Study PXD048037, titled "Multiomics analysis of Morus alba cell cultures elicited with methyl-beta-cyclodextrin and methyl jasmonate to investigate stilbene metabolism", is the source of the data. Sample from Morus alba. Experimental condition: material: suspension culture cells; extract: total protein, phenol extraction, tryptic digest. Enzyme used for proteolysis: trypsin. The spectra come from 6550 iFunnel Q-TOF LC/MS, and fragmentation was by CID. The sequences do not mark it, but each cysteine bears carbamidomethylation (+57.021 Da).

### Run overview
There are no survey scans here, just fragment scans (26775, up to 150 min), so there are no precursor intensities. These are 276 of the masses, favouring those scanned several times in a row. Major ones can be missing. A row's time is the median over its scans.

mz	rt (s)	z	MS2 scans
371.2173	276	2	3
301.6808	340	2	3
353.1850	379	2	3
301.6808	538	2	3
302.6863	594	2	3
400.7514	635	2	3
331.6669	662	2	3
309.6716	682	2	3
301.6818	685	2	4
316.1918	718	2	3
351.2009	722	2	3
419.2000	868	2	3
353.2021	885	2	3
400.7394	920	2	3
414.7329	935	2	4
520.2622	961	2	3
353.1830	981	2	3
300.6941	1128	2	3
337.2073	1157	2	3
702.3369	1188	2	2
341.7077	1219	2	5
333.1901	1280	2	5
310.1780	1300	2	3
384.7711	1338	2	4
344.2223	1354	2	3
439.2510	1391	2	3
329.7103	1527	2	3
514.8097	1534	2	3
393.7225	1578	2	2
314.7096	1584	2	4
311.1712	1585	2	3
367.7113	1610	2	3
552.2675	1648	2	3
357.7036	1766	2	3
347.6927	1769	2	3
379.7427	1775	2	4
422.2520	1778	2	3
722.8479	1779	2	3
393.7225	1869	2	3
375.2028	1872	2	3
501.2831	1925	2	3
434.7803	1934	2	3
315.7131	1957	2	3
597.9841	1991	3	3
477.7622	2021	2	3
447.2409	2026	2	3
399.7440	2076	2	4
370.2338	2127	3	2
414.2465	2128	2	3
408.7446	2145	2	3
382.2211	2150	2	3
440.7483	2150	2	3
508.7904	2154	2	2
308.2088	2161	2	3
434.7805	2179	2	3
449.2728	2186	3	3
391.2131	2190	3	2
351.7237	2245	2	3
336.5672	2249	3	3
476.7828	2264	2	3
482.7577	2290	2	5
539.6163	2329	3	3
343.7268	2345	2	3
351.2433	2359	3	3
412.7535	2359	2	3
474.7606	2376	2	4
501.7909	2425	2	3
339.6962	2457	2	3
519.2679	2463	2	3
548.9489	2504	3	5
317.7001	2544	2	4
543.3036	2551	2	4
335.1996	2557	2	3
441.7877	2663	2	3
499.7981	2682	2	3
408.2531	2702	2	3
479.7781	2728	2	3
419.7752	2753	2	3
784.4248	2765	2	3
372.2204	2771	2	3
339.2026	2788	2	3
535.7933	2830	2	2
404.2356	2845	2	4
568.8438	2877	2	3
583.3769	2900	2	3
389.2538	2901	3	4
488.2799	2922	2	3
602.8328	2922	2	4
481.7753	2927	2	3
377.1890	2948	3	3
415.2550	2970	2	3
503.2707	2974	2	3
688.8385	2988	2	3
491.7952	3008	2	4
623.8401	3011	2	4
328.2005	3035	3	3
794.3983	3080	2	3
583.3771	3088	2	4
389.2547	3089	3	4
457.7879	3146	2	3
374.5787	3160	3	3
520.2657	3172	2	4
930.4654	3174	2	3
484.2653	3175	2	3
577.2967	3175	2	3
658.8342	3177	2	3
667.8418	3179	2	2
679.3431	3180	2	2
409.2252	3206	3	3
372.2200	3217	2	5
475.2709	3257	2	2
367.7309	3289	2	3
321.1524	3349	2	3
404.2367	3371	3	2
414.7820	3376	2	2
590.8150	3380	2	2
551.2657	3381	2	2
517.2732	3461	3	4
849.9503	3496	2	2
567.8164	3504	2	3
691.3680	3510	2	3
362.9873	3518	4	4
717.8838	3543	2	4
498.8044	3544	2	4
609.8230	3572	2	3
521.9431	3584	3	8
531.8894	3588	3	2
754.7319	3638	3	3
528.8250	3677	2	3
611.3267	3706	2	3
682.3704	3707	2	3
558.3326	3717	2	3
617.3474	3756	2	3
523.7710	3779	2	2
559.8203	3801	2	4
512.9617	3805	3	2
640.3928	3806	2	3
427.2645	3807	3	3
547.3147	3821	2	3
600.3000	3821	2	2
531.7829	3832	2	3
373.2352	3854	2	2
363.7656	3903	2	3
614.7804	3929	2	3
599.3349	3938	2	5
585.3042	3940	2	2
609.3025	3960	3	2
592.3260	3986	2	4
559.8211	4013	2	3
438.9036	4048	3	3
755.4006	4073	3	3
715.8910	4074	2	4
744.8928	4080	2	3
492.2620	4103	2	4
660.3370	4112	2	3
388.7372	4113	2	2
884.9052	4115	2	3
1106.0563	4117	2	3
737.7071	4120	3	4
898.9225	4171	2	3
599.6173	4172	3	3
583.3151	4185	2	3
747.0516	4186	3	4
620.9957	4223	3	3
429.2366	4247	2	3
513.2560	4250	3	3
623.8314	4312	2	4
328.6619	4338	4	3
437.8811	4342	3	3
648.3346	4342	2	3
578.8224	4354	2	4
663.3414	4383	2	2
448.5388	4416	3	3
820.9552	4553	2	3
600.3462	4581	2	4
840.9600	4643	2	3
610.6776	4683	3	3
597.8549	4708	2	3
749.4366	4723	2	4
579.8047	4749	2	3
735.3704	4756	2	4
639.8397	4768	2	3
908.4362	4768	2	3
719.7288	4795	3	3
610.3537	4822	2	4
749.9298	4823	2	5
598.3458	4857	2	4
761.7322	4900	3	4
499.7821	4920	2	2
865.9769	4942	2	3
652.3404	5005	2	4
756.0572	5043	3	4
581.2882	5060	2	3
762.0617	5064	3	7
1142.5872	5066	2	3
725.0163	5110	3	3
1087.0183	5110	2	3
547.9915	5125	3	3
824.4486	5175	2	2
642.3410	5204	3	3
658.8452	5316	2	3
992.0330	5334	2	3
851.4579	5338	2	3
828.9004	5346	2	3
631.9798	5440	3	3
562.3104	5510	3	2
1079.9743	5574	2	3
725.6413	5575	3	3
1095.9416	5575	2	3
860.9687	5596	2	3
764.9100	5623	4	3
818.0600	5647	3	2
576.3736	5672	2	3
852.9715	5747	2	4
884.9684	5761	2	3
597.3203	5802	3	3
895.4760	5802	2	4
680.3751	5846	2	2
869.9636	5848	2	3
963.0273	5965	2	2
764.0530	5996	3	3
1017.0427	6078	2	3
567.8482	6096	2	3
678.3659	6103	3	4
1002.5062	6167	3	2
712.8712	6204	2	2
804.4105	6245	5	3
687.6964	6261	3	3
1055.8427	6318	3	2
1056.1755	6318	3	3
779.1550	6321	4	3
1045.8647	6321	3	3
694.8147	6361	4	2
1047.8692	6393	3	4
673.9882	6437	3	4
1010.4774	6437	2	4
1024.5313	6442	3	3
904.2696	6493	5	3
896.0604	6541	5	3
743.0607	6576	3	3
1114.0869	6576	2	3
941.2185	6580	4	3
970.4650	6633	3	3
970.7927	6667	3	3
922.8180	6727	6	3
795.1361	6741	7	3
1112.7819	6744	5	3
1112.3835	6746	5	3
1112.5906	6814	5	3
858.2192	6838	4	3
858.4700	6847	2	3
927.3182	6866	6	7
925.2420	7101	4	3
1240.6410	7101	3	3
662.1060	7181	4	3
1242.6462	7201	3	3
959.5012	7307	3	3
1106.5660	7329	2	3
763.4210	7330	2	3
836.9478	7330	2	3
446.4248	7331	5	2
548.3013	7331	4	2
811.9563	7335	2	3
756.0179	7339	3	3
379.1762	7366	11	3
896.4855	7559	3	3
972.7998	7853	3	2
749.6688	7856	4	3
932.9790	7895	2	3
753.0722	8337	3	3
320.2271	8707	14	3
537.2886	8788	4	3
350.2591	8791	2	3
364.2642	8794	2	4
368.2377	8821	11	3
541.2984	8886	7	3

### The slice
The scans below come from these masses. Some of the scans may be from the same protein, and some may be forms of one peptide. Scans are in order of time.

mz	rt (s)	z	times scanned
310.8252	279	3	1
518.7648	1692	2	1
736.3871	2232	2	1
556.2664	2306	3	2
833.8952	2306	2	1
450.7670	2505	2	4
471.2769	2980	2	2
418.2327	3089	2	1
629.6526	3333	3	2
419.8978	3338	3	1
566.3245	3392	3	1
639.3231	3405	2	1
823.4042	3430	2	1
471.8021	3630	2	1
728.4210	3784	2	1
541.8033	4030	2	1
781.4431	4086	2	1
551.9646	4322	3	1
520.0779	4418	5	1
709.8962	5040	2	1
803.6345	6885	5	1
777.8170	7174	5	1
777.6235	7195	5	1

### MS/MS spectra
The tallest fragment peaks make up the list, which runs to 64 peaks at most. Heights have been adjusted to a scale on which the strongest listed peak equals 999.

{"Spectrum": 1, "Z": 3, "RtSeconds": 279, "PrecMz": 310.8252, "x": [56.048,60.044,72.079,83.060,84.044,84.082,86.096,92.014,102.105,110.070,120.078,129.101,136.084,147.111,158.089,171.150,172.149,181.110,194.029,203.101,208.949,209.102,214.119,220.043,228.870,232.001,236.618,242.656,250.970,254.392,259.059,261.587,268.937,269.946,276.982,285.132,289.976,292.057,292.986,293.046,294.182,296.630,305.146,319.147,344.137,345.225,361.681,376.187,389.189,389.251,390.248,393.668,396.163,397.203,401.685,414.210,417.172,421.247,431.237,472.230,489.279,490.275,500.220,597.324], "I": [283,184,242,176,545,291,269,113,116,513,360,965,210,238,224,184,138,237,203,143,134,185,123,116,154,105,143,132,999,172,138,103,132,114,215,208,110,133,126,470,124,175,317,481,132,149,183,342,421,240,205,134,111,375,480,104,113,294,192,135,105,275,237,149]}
Peptide: HAYQHFK
Confidence: 0.98
Fragment ions:
Q-NH3 immonium	84.044
H immonium	110.070
F immonium	120.078
y1-H2O	129.101
y1	147.111
a2	181.110
b2	209.102
y2	294.182
p-NH3+++	305.146
b5++	319.147
y5++	361.681
y6++	397.203
y3-NH3	414.210
y3	431.237
a4	472.230
b4	500.220

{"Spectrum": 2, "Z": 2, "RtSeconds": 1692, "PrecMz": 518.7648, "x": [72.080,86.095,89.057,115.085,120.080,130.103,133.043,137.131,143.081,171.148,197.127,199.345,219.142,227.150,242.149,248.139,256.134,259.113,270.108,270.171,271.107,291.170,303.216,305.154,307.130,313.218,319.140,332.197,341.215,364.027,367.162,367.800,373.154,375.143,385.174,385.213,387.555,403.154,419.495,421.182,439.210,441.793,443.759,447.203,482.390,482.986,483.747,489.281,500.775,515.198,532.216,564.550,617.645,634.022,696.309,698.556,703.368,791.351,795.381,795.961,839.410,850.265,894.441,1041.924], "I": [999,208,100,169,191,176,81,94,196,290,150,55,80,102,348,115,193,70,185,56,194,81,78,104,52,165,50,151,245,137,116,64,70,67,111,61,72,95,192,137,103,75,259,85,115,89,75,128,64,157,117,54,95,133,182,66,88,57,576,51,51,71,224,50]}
Peptide: AAVVFQNCK
Confidence: 0.95
Fragment ions:
V immonium	72.080
a2	115.085
F immonium	120.080
C(cam) immonium	133.043
b2	143.081
b3	242.149
b4	341.215
y3	421.182
y7-NH3++	439.210
y4-NH3	532.216
y5	696.309
y6	795.381
y7	894.441

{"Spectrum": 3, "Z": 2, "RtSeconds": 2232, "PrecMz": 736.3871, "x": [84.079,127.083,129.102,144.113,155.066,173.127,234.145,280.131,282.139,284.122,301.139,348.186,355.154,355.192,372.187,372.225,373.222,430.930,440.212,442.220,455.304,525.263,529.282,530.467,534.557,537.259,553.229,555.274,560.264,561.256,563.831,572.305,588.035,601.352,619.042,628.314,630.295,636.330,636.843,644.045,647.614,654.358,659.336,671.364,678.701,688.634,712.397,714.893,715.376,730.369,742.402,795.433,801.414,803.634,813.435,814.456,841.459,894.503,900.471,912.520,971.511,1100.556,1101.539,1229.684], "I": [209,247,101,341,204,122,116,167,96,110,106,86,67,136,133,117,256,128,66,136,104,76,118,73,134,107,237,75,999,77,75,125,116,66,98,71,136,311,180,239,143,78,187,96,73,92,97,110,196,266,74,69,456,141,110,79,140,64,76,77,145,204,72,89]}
Peptide: TVK[Carbamyl]EAVAAVPDNSK
Confidence: 0.85
Could also be: something unlisted, 0.15
Fragment ions:
y1-H2O	129.102
a2	173.127
y2	234.145
y3	348.186
b3-NH3	355.192
int(K[Carbamyl]EA)	372.187
b3	372.225
b5-NH3	555.274
y5	560.264
b5	572.305
y12++	636.330
b6-NH3	654.358
y6	659.336
b6	671.364
y7	730.369
b7	742.402
b8-H2O	795.433
y8	801.414
b8	813.435
b9-H2O	894.503
y9	900.471
b9	912.520
y10	971.511
y11	1100.556

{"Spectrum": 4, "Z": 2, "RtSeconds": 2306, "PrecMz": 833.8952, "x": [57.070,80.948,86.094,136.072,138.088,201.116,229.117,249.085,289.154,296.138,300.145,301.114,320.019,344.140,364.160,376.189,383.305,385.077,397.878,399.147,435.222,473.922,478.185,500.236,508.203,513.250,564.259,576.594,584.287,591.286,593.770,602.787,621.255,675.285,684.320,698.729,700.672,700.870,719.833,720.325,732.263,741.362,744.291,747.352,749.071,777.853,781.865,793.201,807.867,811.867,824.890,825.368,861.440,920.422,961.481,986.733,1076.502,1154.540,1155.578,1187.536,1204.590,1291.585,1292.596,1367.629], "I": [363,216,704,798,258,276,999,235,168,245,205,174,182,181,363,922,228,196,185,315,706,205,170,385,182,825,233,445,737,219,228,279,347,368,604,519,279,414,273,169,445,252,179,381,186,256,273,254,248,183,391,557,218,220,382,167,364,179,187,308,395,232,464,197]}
Peptide: IDAYQDTLYAHSNR
Confidence: 0.99
Fragment ions:
L/I immonium	86.094
b2	229.117
y3	376.189
int(YQDT)	508.203
y4	513.250
y5	584.287
b5	591.286
y10++	602.787
y11++	684.320
y12++	719.833
y6	747.352
p-H2O++	824.890
p-NH3++	825.368
b8	920.422
y8	961.481
y9	1076.502
b10	1154.540
y10-NH3	1187.536
y10	1204.590
b11	1291.585
y11	1367.629

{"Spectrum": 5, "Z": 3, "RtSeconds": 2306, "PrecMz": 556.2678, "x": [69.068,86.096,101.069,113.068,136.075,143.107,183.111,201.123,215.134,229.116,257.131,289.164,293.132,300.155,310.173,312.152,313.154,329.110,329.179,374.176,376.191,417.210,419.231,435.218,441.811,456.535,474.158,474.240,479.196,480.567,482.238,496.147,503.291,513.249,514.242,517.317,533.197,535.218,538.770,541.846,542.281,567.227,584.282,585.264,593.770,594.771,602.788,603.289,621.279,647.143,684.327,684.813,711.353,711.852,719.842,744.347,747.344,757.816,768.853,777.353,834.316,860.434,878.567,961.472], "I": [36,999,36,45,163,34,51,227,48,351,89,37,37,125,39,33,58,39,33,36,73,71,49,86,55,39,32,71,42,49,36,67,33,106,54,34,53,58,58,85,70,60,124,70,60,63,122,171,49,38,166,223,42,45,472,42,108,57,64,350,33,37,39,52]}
The same neutral mass as scan 4, in a different charge state and at about the same time. The peaks in common include scan 4's y3, y4, y5, y6, y8, y10++, y11++ and y12++.
Peptide: IDAYQDTLYAHSNR
Confidence: 0.99
Fragment ions:
L/I immonium	86.096
Q immonium	101.069
Y immonium	136.075
a2	201.123
b2	229.116
y4++	257.131
y2	289.164
b3	300.155
y6++	374.176
y3	376.191
y4	513.249
y9++	538.770
y5	584.282
y10++	602.788
y10++ isotope	603.289
y11++	684.327
y12++	719.842
y6	747.344
y13-NH3++	768.853
y13++	777.353
y7	860.434
y8	961.472

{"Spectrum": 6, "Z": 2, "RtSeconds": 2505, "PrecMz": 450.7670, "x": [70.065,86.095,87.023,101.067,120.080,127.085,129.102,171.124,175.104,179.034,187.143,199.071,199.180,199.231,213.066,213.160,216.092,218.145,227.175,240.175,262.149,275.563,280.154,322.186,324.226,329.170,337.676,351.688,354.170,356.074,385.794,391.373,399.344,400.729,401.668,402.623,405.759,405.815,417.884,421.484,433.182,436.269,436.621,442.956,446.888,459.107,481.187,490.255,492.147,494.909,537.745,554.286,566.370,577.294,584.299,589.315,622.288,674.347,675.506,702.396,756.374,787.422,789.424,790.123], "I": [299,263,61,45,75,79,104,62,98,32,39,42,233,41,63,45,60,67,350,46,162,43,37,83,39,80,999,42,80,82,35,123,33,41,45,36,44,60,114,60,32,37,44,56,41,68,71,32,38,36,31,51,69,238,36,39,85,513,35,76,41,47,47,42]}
Peptide: ILPSLDSR
Confidence: 0.90
Fragment ions:
P immonium	70.065
L/I immonium	86.095
a2	199.180
b2	227.175
y2	262.149
b3	324.226
y6-NH3++	329.170
y6++	337.676
y4	490.255
y5	577.294
y6	674.347
y7	787.422

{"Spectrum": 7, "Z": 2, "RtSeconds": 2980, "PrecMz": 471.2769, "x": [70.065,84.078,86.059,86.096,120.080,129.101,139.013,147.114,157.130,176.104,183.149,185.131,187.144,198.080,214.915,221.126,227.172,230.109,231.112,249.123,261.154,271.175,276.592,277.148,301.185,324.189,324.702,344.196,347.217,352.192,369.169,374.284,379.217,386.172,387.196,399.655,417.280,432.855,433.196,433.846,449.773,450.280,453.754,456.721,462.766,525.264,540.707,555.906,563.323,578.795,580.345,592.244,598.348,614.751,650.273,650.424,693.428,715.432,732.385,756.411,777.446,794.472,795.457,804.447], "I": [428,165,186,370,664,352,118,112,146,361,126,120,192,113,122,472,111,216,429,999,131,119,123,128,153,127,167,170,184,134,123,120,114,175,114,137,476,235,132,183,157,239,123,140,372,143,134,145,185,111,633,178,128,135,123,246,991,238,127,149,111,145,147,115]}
Peptide: FTIYVK[Carbamyl]K
Confidence: 0.85
Could also be: something unlisted, 0.15
Fragment ions:
L/I immonium	86.096
F immonium	120.080
y1-H2O	129.101
y1	147.114
a2	221.126
b2-H2O	231.112
b2	249.123
int(VK[Carbamyl])	271.175
y2-NH3	301.185
b3-H2O	344.196
y5++	347.217
y3	417.280
p-NH3++	462.766
b4	525.264
y4-NH3	563.323
y4	580.345
y5	693.428
y6-NH3	777.446
y6	794.472

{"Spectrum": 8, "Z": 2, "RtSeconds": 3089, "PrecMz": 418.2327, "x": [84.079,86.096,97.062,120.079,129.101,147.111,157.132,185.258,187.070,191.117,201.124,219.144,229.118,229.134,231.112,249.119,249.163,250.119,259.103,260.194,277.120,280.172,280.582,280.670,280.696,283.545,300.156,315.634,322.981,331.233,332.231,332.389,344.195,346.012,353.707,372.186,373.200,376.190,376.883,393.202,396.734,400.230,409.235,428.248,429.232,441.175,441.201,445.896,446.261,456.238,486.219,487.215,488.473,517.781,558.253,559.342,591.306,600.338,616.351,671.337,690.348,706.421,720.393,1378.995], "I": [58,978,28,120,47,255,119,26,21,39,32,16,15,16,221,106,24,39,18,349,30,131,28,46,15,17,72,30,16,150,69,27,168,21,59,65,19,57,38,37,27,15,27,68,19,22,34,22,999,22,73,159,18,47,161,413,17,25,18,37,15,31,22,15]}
Peptide: EFLDALK
Confidence: 0.99
Fragment ions:
L/I immonium	86.096
F immonium	120.079
y1-H2O	129.101
y1	147.111
int(DA)	187.070
int(LD-CO)	201.124
int(LD)	229.118
a2	249.119
b2-H2O	259.103
y2	260.194
b2	277.120
y5++	280.172
int(LDA)	300.156
y3	331.233
y6++	353.707
b3-H2O	372.186
y4-H2O	428.248
y4-NH3	429.232
y4	446.261
b4-H2O	487.215
b5-H2O	558.253
y5	559.342
b6-H2O	671.337
y6	706.421

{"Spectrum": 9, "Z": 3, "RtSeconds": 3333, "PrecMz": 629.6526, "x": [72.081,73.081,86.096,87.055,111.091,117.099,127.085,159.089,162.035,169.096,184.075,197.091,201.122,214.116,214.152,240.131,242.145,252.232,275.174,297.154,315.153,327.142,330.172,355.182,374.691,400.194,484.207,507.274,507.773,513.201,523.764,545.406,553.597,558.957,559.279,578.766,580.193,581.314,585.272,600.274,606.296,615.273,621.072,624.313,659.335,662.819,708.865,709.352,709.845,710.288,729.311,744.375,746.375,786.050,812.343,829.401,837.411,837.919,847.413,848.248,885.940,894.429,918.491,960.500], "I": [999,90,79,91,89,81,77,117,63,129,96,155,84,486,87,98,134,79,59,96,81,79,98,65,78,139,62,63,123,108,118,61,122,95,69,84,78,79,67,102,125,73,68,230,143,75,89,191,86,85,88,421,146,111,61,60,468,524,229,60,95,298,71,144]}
Peptide: VNWAGYHVITSPSEAQK
Confidence: 0.99
Fragment ions:
V immonium	72.081
L/I immonium	86.096
N immonium	87.055
W immonium	159.089
b2-NH3	197.091
b2	214.116
y2	275.174
y6++	330.172
b3	400.194
b11-NH3++	606.296
y6	659.335
y13++	708.865
y14++	744.375
y7	746.375
y8-H2O	829.401
y15++	837.411
y15++ isotope	837.919
y8	847.413
y16-NH3++	885.940
y16++	894.429
y9	960.500

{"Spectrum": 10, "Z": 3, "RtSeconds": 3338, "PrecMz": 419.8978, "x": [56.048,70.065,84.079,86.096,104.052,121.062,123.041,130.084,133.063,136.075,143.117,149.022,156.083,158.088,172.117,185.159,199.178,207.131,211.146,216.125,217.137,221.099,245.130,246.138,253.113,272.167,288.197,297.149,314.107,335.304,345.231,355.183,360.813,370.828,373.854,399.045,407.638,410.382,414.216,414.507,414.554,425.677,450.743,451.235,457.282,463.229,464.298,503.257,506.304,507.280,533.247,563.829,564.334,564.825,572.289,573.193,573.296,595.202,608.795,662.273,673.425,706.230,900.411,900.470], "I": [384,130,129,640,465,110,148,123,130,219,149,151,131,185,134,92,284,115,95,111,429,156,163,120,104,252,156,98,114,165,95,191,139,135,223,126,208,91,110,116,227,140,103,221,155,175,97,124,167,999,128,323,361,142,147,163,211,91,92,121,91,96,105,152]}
Peptide: MLISAGIHYPR
Confidence: 0.99
Fragment ions:
P immonium	70.065
L/I immonium	86.096
M immonium	104.052
Y immonium	136.075
a2	217.137
b2	245.130
y2	272.167
p-NH3+++	414.216
y8++	450.743
y9++	507.280
y10++	563.829
y10++ isotope	564.334
y4	572.289
b6	573.296
y8	900.470

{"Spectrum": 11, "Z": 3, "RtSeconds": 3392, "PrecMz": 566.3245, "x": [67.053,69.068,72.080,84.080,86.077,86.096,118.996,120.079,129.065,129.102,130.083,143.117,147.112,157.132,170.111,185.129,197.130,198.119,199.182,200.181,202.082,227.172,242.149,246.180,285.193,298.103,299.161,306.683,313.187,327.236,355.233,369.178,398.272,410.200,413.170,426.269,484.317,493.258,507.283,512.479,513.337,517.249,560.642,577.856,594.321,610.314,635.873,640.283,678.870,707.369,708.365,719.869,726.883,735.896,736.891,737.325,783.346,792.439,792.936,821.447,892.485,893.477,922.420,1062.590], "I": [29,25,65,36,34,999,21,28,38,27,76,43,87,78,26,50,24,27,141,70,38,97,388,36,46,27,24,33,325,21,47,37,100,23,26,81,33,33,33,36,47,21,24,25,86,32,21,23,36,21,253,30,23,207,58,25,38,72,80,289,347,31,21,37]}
Peptide: IINSDEVQSVVRPIK
Confidence: 0.90
Fragment ions:
V immonium	72.080
K-NH3 immonium	84.080
L/I immonium	86.096
y1-H2O	129.102
y1	147.112
a2	199.182
b2	227.172
y9++	513.337
p-NH3+++	560.642
y10++	577.856
y12++	678.870
y13-H2O++	726.883
y13++	735.896
y14++	792.439
y14++ isotope	792.936
Looks chimeric with: AGIALNSNFVK, 2+, precursor 567.32. Ions: b2 129.065, b3 242.149, y2 246.180, b4 313.187, b5 426.269, y5 594.321, y6 708.365, y7 821.447, y8 892.485, y10 1062.590

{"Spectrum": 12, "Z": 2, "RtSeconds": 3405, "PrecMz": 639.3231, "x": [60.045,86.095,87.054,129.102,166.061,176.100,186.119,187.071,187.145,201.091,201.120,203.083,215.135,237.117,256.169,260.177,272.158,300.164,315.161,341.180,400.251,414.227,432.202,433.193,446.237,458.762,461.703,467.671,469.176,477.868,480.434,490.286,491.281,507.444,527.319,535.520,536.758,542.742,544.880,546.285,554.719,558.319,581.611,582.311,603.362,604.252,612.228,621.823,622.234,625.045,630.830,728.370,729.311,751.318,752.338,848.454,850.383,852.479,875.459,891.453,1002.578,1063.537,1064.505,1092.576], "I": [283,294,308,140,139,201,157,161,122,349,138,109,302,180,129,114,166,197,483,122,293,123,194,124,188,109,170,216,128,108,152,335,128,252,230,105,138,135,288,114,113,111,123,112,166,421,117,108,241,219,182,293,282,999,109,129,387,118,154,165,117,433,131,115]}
Peptide: ISNLVFGDPCR
Confidence: 0.99
Fragment ions:
S immonium	60.045
L/I immonium	86.095
N immonium	87.054
b2	201.120
b3	315.161
y3	432.202
b5	527.319
y5	604.252
y6	751.318
y7	850.383

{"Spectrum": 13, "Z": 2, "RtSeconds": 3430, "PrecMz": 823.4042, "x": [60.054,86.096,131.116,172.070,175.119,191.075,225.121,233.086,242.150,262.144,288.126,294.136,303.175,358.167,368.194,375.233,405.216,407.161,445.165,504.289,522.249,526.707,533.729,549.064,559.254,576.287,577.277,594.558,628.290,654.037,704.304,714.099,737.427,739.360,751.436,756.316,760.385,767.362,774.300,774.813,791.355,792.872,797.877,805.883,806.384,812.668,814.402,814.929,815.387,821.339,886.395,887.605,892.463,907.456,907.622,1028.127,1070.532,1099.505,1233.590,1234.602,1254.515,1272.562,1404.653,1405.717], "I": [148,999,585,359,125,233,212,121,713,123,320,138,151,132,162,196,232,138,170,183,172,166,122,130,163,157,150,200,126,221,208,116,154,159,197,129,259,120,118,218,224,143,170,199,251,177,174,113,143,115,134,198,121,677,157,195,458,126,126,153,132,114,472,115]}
Peptide: LQGNYYFQEQLSR
Confidence: 0.99
Fragment ions:
L/I immonium	86.096
y1	175.119
b2-NH3	225.121
b2	242.150
y3	375.233
b5-NH3	559.254
b5	576.287
y6	760.385
p-H2O++	814.402
b7	886.395
y7	907.456
y8	1070.532
y9	1233.590
y9 isotope	1234.602
y11	1404.653

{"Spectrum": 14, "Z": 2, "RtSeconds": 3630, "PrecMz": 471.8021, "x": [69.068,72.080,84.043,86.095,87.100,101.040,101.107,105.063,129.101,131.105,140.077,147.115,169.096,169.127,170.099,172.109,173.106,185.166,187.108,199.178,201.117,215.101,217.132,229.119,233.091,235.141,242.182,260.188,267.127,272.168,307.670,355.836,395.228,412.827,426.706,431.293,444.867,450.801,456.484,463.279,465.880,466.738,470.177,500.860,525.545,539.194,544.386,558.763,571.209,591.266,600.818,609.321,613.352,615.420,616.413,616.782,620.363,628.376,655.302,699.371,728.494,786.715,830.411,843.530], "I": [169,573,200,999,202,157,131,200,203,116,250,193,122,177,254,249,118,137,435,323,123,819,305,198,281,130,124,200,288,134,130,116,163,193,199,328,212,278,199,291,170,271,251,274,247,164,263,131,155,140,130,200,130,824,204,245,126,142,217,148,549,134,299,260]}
Peptide: VDIALK[Carbamyl]LK
Confidence: 0.85
Could also be: VDIALKLK[Carbamyl], 0.05
Fragment ions (first sequence):
V immonium	72.080
L/I immonium	86.095
L/I immonium isotope	87.100
K immonium	101.107
y1-H2O	129.101
y1	147.115
a2	187.108
b2	215.101
y3	431.293
y4	544.386
y5	615.420
y6	728.494
y7	843.530

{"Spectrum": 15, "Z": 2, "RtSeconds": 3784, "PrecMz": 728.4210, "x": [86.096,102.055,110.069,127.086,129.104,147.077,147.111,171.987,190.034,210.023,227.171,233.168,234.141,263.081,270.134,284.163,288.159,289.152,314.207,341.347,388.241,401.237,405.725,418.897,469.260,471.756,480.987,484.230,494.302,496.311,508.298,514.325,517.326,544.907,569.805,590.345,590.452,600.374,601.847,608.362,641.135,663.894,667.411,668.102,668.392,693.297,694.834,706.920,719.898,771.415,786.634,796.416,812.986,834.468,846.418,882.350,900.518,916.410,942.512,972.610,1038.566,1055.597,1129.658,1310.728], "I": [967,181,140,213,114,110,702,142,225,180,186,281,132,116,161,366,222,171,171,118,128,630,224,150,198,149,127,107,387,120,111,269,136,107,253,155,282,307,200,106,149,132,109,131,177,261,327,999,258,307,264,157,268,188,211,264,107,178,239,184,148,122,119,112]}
Peptide: SSLLIK[Carbamyl]YNPIHK
Confidence: 0.90
Fragment ions:
L/I immonium	86.096
H immonium	110.069
a2	147.077
y1	147.111
b3	288.159
int(SLL)	314.207
b4	401.237
y7++	471.756
y4	494.302
b5-H2O	496.311
b5	514.325
y5	608.362
b6-H2O	667.411
b6-NH3	668.392
p-NH3++	719.898
y6	771.415
y7	942.512
y8-NH3	1038.566
y8	1055.597

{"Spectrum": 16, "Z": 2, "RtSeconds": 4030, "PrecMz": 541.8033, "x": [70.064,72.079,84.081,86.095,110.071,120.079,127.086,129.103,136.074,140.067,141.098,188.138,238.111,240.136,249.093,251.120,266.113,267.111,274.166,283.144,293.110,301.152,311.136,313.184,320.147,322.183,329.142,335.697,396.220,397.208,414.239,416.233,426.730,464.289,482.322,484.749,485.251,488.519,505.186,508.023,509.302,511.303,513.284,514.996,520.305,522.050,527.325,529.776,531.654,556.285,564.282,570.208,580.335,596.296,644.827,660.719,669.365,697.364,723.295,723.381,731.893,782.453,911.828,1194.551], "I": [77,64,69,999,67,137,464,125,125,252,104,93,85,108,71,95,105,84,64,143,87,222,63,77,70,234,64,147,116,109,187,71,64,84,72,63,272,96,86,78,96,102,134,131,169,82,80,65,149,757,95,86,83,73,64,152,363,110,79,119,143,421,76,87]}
Peptide: EK[Carbamyl]LIAYFR
Confidence: 0.70
Could also be: [Carbamyl]-EKLIAYFR, 0.20
Fragment ions (first sequence):
L/I immonium	86.095
F immonium	120.079
Y immonium	136.074
b2-H2O	283.144
b2	301.152
int(YF)	311.136
y2	322.183
b3-H2O	396.220
b3-NH3	397.208
b3	414.239
y3	485.251
b4-H2O	509.302
b4	527.325
y4	556.285
b5-H2O	580.335
y5	669.365
y6	782.453

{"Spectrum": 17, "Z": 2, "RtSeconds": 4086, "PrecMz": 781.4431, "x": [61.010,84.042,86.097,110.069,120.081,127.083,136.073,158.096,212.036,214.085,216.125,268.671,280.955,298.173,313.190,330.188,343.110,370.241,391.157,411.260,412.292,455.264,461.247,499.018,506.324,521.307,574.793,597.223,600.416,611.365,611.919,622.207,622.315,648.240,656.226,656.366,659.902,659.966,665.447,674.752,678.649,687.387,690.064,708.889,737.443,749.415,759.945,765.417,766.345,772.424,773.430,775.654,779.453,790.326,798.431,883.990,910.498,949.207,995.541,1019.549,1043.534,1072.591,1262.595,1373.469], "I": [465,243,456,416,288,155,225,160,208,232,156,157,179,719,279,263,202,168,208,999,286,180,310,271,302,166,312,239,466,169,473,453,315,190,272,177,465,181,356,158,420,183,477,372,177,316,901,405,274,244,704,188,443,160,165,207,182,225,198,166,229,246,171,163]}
Peptide: unidentified

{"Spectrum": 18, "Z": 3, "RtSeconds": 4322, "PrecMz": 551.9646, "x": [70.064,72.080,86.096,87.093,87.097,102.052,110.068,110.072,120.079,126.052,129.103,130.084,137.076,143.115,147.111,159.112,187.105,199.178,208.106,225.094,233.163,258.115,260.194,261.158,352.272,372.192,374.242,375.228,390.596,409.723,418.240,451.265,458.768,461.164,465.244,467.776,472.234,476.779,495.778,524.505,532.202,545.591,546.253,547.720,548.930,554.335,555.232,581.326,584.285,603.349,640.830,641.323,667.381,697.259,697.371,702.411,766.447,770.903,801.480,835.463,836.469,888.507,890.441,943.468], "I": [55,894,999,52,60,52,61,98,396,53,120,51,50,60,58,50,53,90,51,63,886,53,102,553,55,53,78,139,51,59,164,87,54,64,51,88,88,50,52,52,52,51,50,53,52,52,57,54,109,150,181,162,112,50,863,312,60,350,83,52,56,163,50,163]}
Peptide: LFLLSHPDVQDIEK
Confidence: 0.90
Fragment ions:
P immonium	70.064
V immonium	72.080
L/I immonium	86.096
H immonium	110.072
F immonium	120.079
y1-H2O	129.103
y1-NH3	130.084
y1	147.111
a2	233.163
b2	261.158
b3	374.242
int(LLSH)	451.265
y12+++	465.244
y8++	472.234
y10++	584.285
y11++	640.830
y12++	697.371
y13++	770.903
y8	943.468

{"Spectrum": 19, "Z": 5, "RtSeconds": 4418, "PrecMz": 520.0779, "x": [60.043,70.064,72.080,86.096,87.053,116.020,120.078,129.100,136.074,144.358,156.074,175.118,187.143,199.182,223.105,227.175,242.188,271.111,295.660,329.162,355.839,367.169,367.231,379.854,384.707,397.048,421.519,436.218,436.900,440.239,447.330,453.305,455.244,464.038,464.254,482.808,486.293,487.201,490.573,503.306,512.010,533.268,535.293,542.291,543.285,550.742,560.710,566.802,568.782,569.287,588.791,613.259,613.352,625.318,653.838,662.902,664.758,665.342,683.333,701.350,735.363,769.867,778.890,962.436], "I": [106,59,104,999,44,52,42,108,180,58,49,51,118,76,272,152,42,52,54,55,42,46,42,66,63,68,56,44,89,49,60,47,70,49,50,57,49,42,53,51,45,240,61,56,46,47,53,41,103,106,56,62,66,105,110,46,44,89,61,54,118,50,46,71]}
Peptide: ILKDDQTLLSYGLAADHTVHMVR
Confidence: 0.99
Fragment ions:
S immonium	60.043
V immonium	72.080
L/I immonium	86.096
Y immonium	136.074
y1	175.118
a2	199.182
b2	227.175
y7++	440.239
b8++	464.254
y13+++	490.573
y9++	533.268
y4	542.291
y10++	568.782
y10++ isotope	569.287
y11++	625.318
y12++	653.838
y13++	735.363
y14-H2O++	769.867
y14++	778.890

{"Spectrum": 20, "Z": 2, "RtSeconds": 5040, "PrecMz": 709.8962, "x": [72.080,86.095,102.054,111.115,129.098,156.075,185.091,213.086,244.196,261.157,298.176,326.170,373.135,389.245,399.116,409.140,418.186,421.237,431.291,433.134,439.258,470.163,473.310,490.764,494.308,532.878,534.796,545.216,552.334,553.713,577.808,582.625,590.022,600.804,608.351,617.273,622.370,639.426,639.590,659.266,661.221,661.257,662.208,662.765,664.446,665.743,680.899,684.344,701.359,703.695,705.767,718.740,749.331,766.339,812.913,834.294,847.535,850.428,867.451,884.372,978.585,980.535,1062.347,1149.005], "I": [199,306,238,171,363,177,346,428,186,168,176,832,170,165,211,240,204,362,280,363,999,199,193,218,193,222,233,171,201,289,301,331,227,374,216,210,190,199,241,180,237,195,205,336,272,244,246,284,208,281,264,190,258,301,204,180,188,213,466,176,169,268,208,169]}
Peptide: S[Formyl]PLLLQMNPIHK
Confidence: 0.60
Could also be: [Formyl]-SPLLLQMNPIHK, 0.30; something unlisted, 0.10
Fragment ions (first sequence):
L/I immonium	86.095
a2	185.091
b2	213.086
a3	298.176
b3	326.170
b4	439.258
y8++	490.764
y4	494.308
b5	552.334
y5	608.351
y7-NH3	850.428
y7	867.451
y8	980.535

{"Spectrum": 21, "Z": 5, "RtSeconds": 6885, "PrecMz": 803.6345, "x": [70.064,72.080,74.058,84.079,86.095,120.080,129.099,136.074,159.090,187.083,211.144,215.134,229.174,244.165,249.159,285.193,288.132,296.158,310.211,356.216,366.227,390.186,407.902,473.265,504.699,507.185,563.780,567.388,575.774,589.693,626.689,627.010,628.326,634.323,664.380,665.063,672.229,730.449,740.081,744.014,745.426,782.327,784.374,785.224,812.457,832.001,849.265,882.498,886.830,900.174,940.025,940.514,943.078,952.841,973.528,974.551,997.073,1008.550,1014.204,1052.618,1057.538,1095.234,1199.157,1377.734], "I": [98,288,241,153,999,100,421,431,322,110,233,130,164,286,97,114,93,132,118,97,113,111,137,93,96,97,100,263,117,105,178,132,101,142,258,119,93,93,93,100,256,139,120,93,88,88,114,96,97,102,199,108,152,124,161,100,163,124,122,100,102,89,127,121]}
Peptide: KVPVLVHHDKPLAESQ[Deamidated]VILEYIDETWENYPILPK
Confidence: 0.55
Could also be: KVPVLVHHDKPLAESQVILEYIDETWENYPILPK selected as M+1, 0.15; something unlisted, 0.30
Fragment ions (first sequence):
P immonium	70.064
V immonium	72.080
L/I immonium	86.095
Y immonium	136.074
W immonium	159.090
b2-NH3	211.144
y2	244.165
int(TW)	288.132
b6-NH3++	310.211
int(ILE)	356.216
y5	567.388
b17+++	627.010
y6	730.449
b20+++	745.426
b17++	940.025
y8	973.528
b9-NH3	1008.550
b27+++	1057.538
b21++	1199.157
b24++	1377.734

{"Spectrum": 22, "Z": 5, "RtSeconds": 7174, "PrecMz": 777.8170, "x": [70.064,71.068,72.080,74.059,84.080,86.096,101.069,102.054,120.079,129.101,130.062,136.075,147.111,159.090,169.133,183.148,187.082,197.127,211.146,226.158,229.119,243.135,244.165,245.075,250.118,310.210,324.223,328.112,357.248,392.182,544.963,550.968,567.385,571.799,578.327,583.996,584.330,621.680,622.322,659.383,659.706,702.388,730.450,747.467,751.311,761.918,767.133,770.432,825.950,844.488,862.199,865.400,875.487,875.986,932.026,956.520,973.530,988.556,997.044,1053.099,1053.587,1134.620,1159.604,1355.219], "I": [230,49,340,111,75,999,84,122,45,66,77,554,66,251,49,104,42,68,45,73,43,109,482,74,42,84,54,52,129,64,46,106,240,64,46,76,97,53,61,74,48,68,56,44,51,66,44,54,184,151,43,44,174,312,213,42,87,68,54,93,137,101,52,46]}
Peptide: VPVLVHHDKPLAESQVILEYIDETWENYPILPK
Confidence: 0.98
Fragment ions:
P immonium	70.064
P immonium isotope	71.068
V immonium	72.080
y1++	74.059
K-NH3 immonium	84.080
L/I immonium	86.096
E immonium	102.054
y1-H2O	129.101
Y immonium	136.075
y1	147.111
W immonium	159.090
a2	169.133
b2	197.127
int(ID)	229.119
int(LE)	243.135
y2	244.165
int(DE)	245.075
int(PVL)	310.210
y3	357.248
int(YID)	392.182
b15+++	550.968
y5	567.385
y9-NH3++	571.799
b16+++	583.996
b16+++ isotope	584.330
b17+++	621.680
y10-NH3++	622.322
b18+++	659.383
b19+++	702.388
y6	730.450
b14++	761.918
b15++	825.950
y7	844.488
b16++	875.487
b16++ isotope	875.986
b17++	932.026
y8-NH3	956.520
y8	973.530
b18++	988.556
b19++	1053.099
b20++	1134.620
y9	1159.604
b24-NH3++	1355.219

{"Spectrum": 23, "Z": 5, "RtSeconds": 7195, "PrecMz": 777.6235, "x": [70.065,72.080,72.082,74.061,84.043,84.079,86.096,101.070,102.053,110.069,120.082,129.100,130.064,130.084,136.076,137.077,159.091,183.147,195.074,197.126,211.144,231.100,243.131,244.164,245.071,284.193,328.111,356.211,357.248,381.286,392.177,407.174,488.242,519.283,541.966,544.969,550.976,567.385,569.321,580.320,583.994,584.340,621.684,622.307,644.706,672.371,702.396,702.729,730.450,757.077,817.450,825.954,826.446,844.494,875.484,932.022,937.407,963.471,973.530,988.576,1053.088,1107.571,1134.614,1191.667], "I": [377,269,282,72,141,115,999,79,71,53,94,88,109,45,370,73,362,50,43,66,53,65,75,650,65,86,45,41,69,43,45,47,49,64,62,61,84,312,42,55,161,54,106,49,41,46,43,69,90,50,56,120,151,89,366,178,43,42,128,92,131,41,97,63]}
Peptide: VPVLVHHNKPLAESQVILEYIDETWENYPILPK
Confidence: 0.90
Fragment ions:
P immonium	70.065
V immonium	72.082
y1++	74.061
E-H2O immonium	84.043
K-NH3 immonium	84.079
L/I immonium	86.096
Q immonium	101.070
E immonium	102.053
H immonium	110.069
y1-H2O	129.100
y1-NH3	130.084
Y immonium	136.076
Y immonium isotope	137.077
W immonium	159.091
int(PL-CO)	183.147
b2	197.126
int(PL)	211.144
int(LE)	243.131
y2	244.164
y5++	284.193
y3	357.248
int(ILEY)	519.283
y5	567.385
y9++	580.320
y6	730.450
y7	844.494
b23+++	875.484
y8	973.530

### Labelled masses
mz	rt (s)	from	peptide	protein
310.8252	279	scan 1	HAYQHFK	Aspartyl aminopeptidase (W9S8L4)
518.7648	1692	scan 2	AAVVFQNCK	Pectinesterase (W9S4J9)
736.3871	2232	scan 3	TVK[Carbamyl]EAVAAVPDNSK	Pectinesterase (W9S4J9)
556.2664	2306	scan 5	IDAYQDTLYAHSNR	Pectinesterase (W9S4J9)
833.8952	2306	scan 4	IDAYQDTLYAHSNR	Pectinesterase (W9S4J9)
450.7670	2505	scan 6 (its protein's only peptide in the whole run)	ILPSLDSR	Proton pump-interactor 1 (W9QMM9) (rests on one peptide)
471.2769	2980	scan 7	FTIYVK[Carbamyl]K	Pectinesterase (W9S4J9)
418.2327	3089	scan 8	EFLDALK	Glutathione S-transferase (W9QCS7)
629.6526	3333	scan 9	VNWAGYHVITSPSEAQK	Pectinesterase (W9S4J9)
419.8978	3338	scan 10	MLISAGIHYPR	Beta-galactosidase (W9SXA5)
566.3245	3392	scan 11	IINSDEVQSVVRPIK	60S ribosomal protein L4 (W9S2S7)
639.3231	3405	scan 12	ISNLVFGDPCR	Beta-galactosidase (W9SXA5)
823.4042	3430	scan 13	LQGNYYFQEQLSR	Gamma carbonic anhydrase 1 (W9RQB8)
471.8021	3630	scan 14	VDIALK[Carbamyl]LK (site uncertain)	glutathione transferase (W9RGX0)
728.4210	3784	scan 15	SSLLIK[Carbamyl]YNPIHK	glutathione transferase (W9RGX0)
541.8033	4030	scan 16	EK[Carbamyl]LIAYFR (site uncertain)	a variant or close relative of glutathione transferase (W9RGX0)
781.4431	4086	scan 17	unknown	-
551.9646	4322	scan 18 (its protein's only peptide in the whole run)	LFLLSHPDVQDIEK	26S proteasome regulatory subunit RPN7 (W9RQY4) (rests on one peptide)
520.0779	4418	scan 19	ILKDDQTLLSYGLAADHTVHMVR	Ubiquilin-1 (W9S8S6)
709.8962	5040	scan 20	S[Formyl]PLLLQMNPIHK (site uncertain)	Glutathione S-transferase (W9QCS7)
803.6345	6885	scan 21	KVPVLVHHDKPLAESQ[Deamidated]VILEYIDETWENYPILPK (uncertain)	glutathione transferase (W9RGX0), if the peptide is right
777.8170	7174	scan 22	VPVLVHHDKPLAESQVILEYIDETWENYPILPK	glutathione transferase (W9RGX0)
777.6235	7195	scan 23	VPVLVHHNKPLAESQVILEYIDETWENYPILPK	a variant or close relative of glutathione transferase (W9RGX0)

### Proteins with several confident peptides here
- Scans 2, 3, 4, 5, 7 and 9: 5 peptides of Pectinesterase (L484_012896, W9S4J9, Morus notabilis). These scans cover residues 254-267, 270-276, 364-377, 396-404 and 512-528 of its 552 residues.
- Scans 8 and 20: 2 peptides of Glutathione S-transferase (L484_007415, W9QCS7, Morus notabilis). These scans cover residues 41-52 and 127-133 of its 219 residues.
- Scans 10 and 12: 2 peptides of Beta-galactosidase (L484_008787, W9SXA5, Morus notabilis). These scans cover residues 49-59 and 875-885 of its 932 residues.
- Scans 14, 15, 16, 22 and 23: 5 peptides of glutathione transferase (L484_023664, W9RGX0, Morus notabilis) or of its close relatives. Scan 21 may belong here too.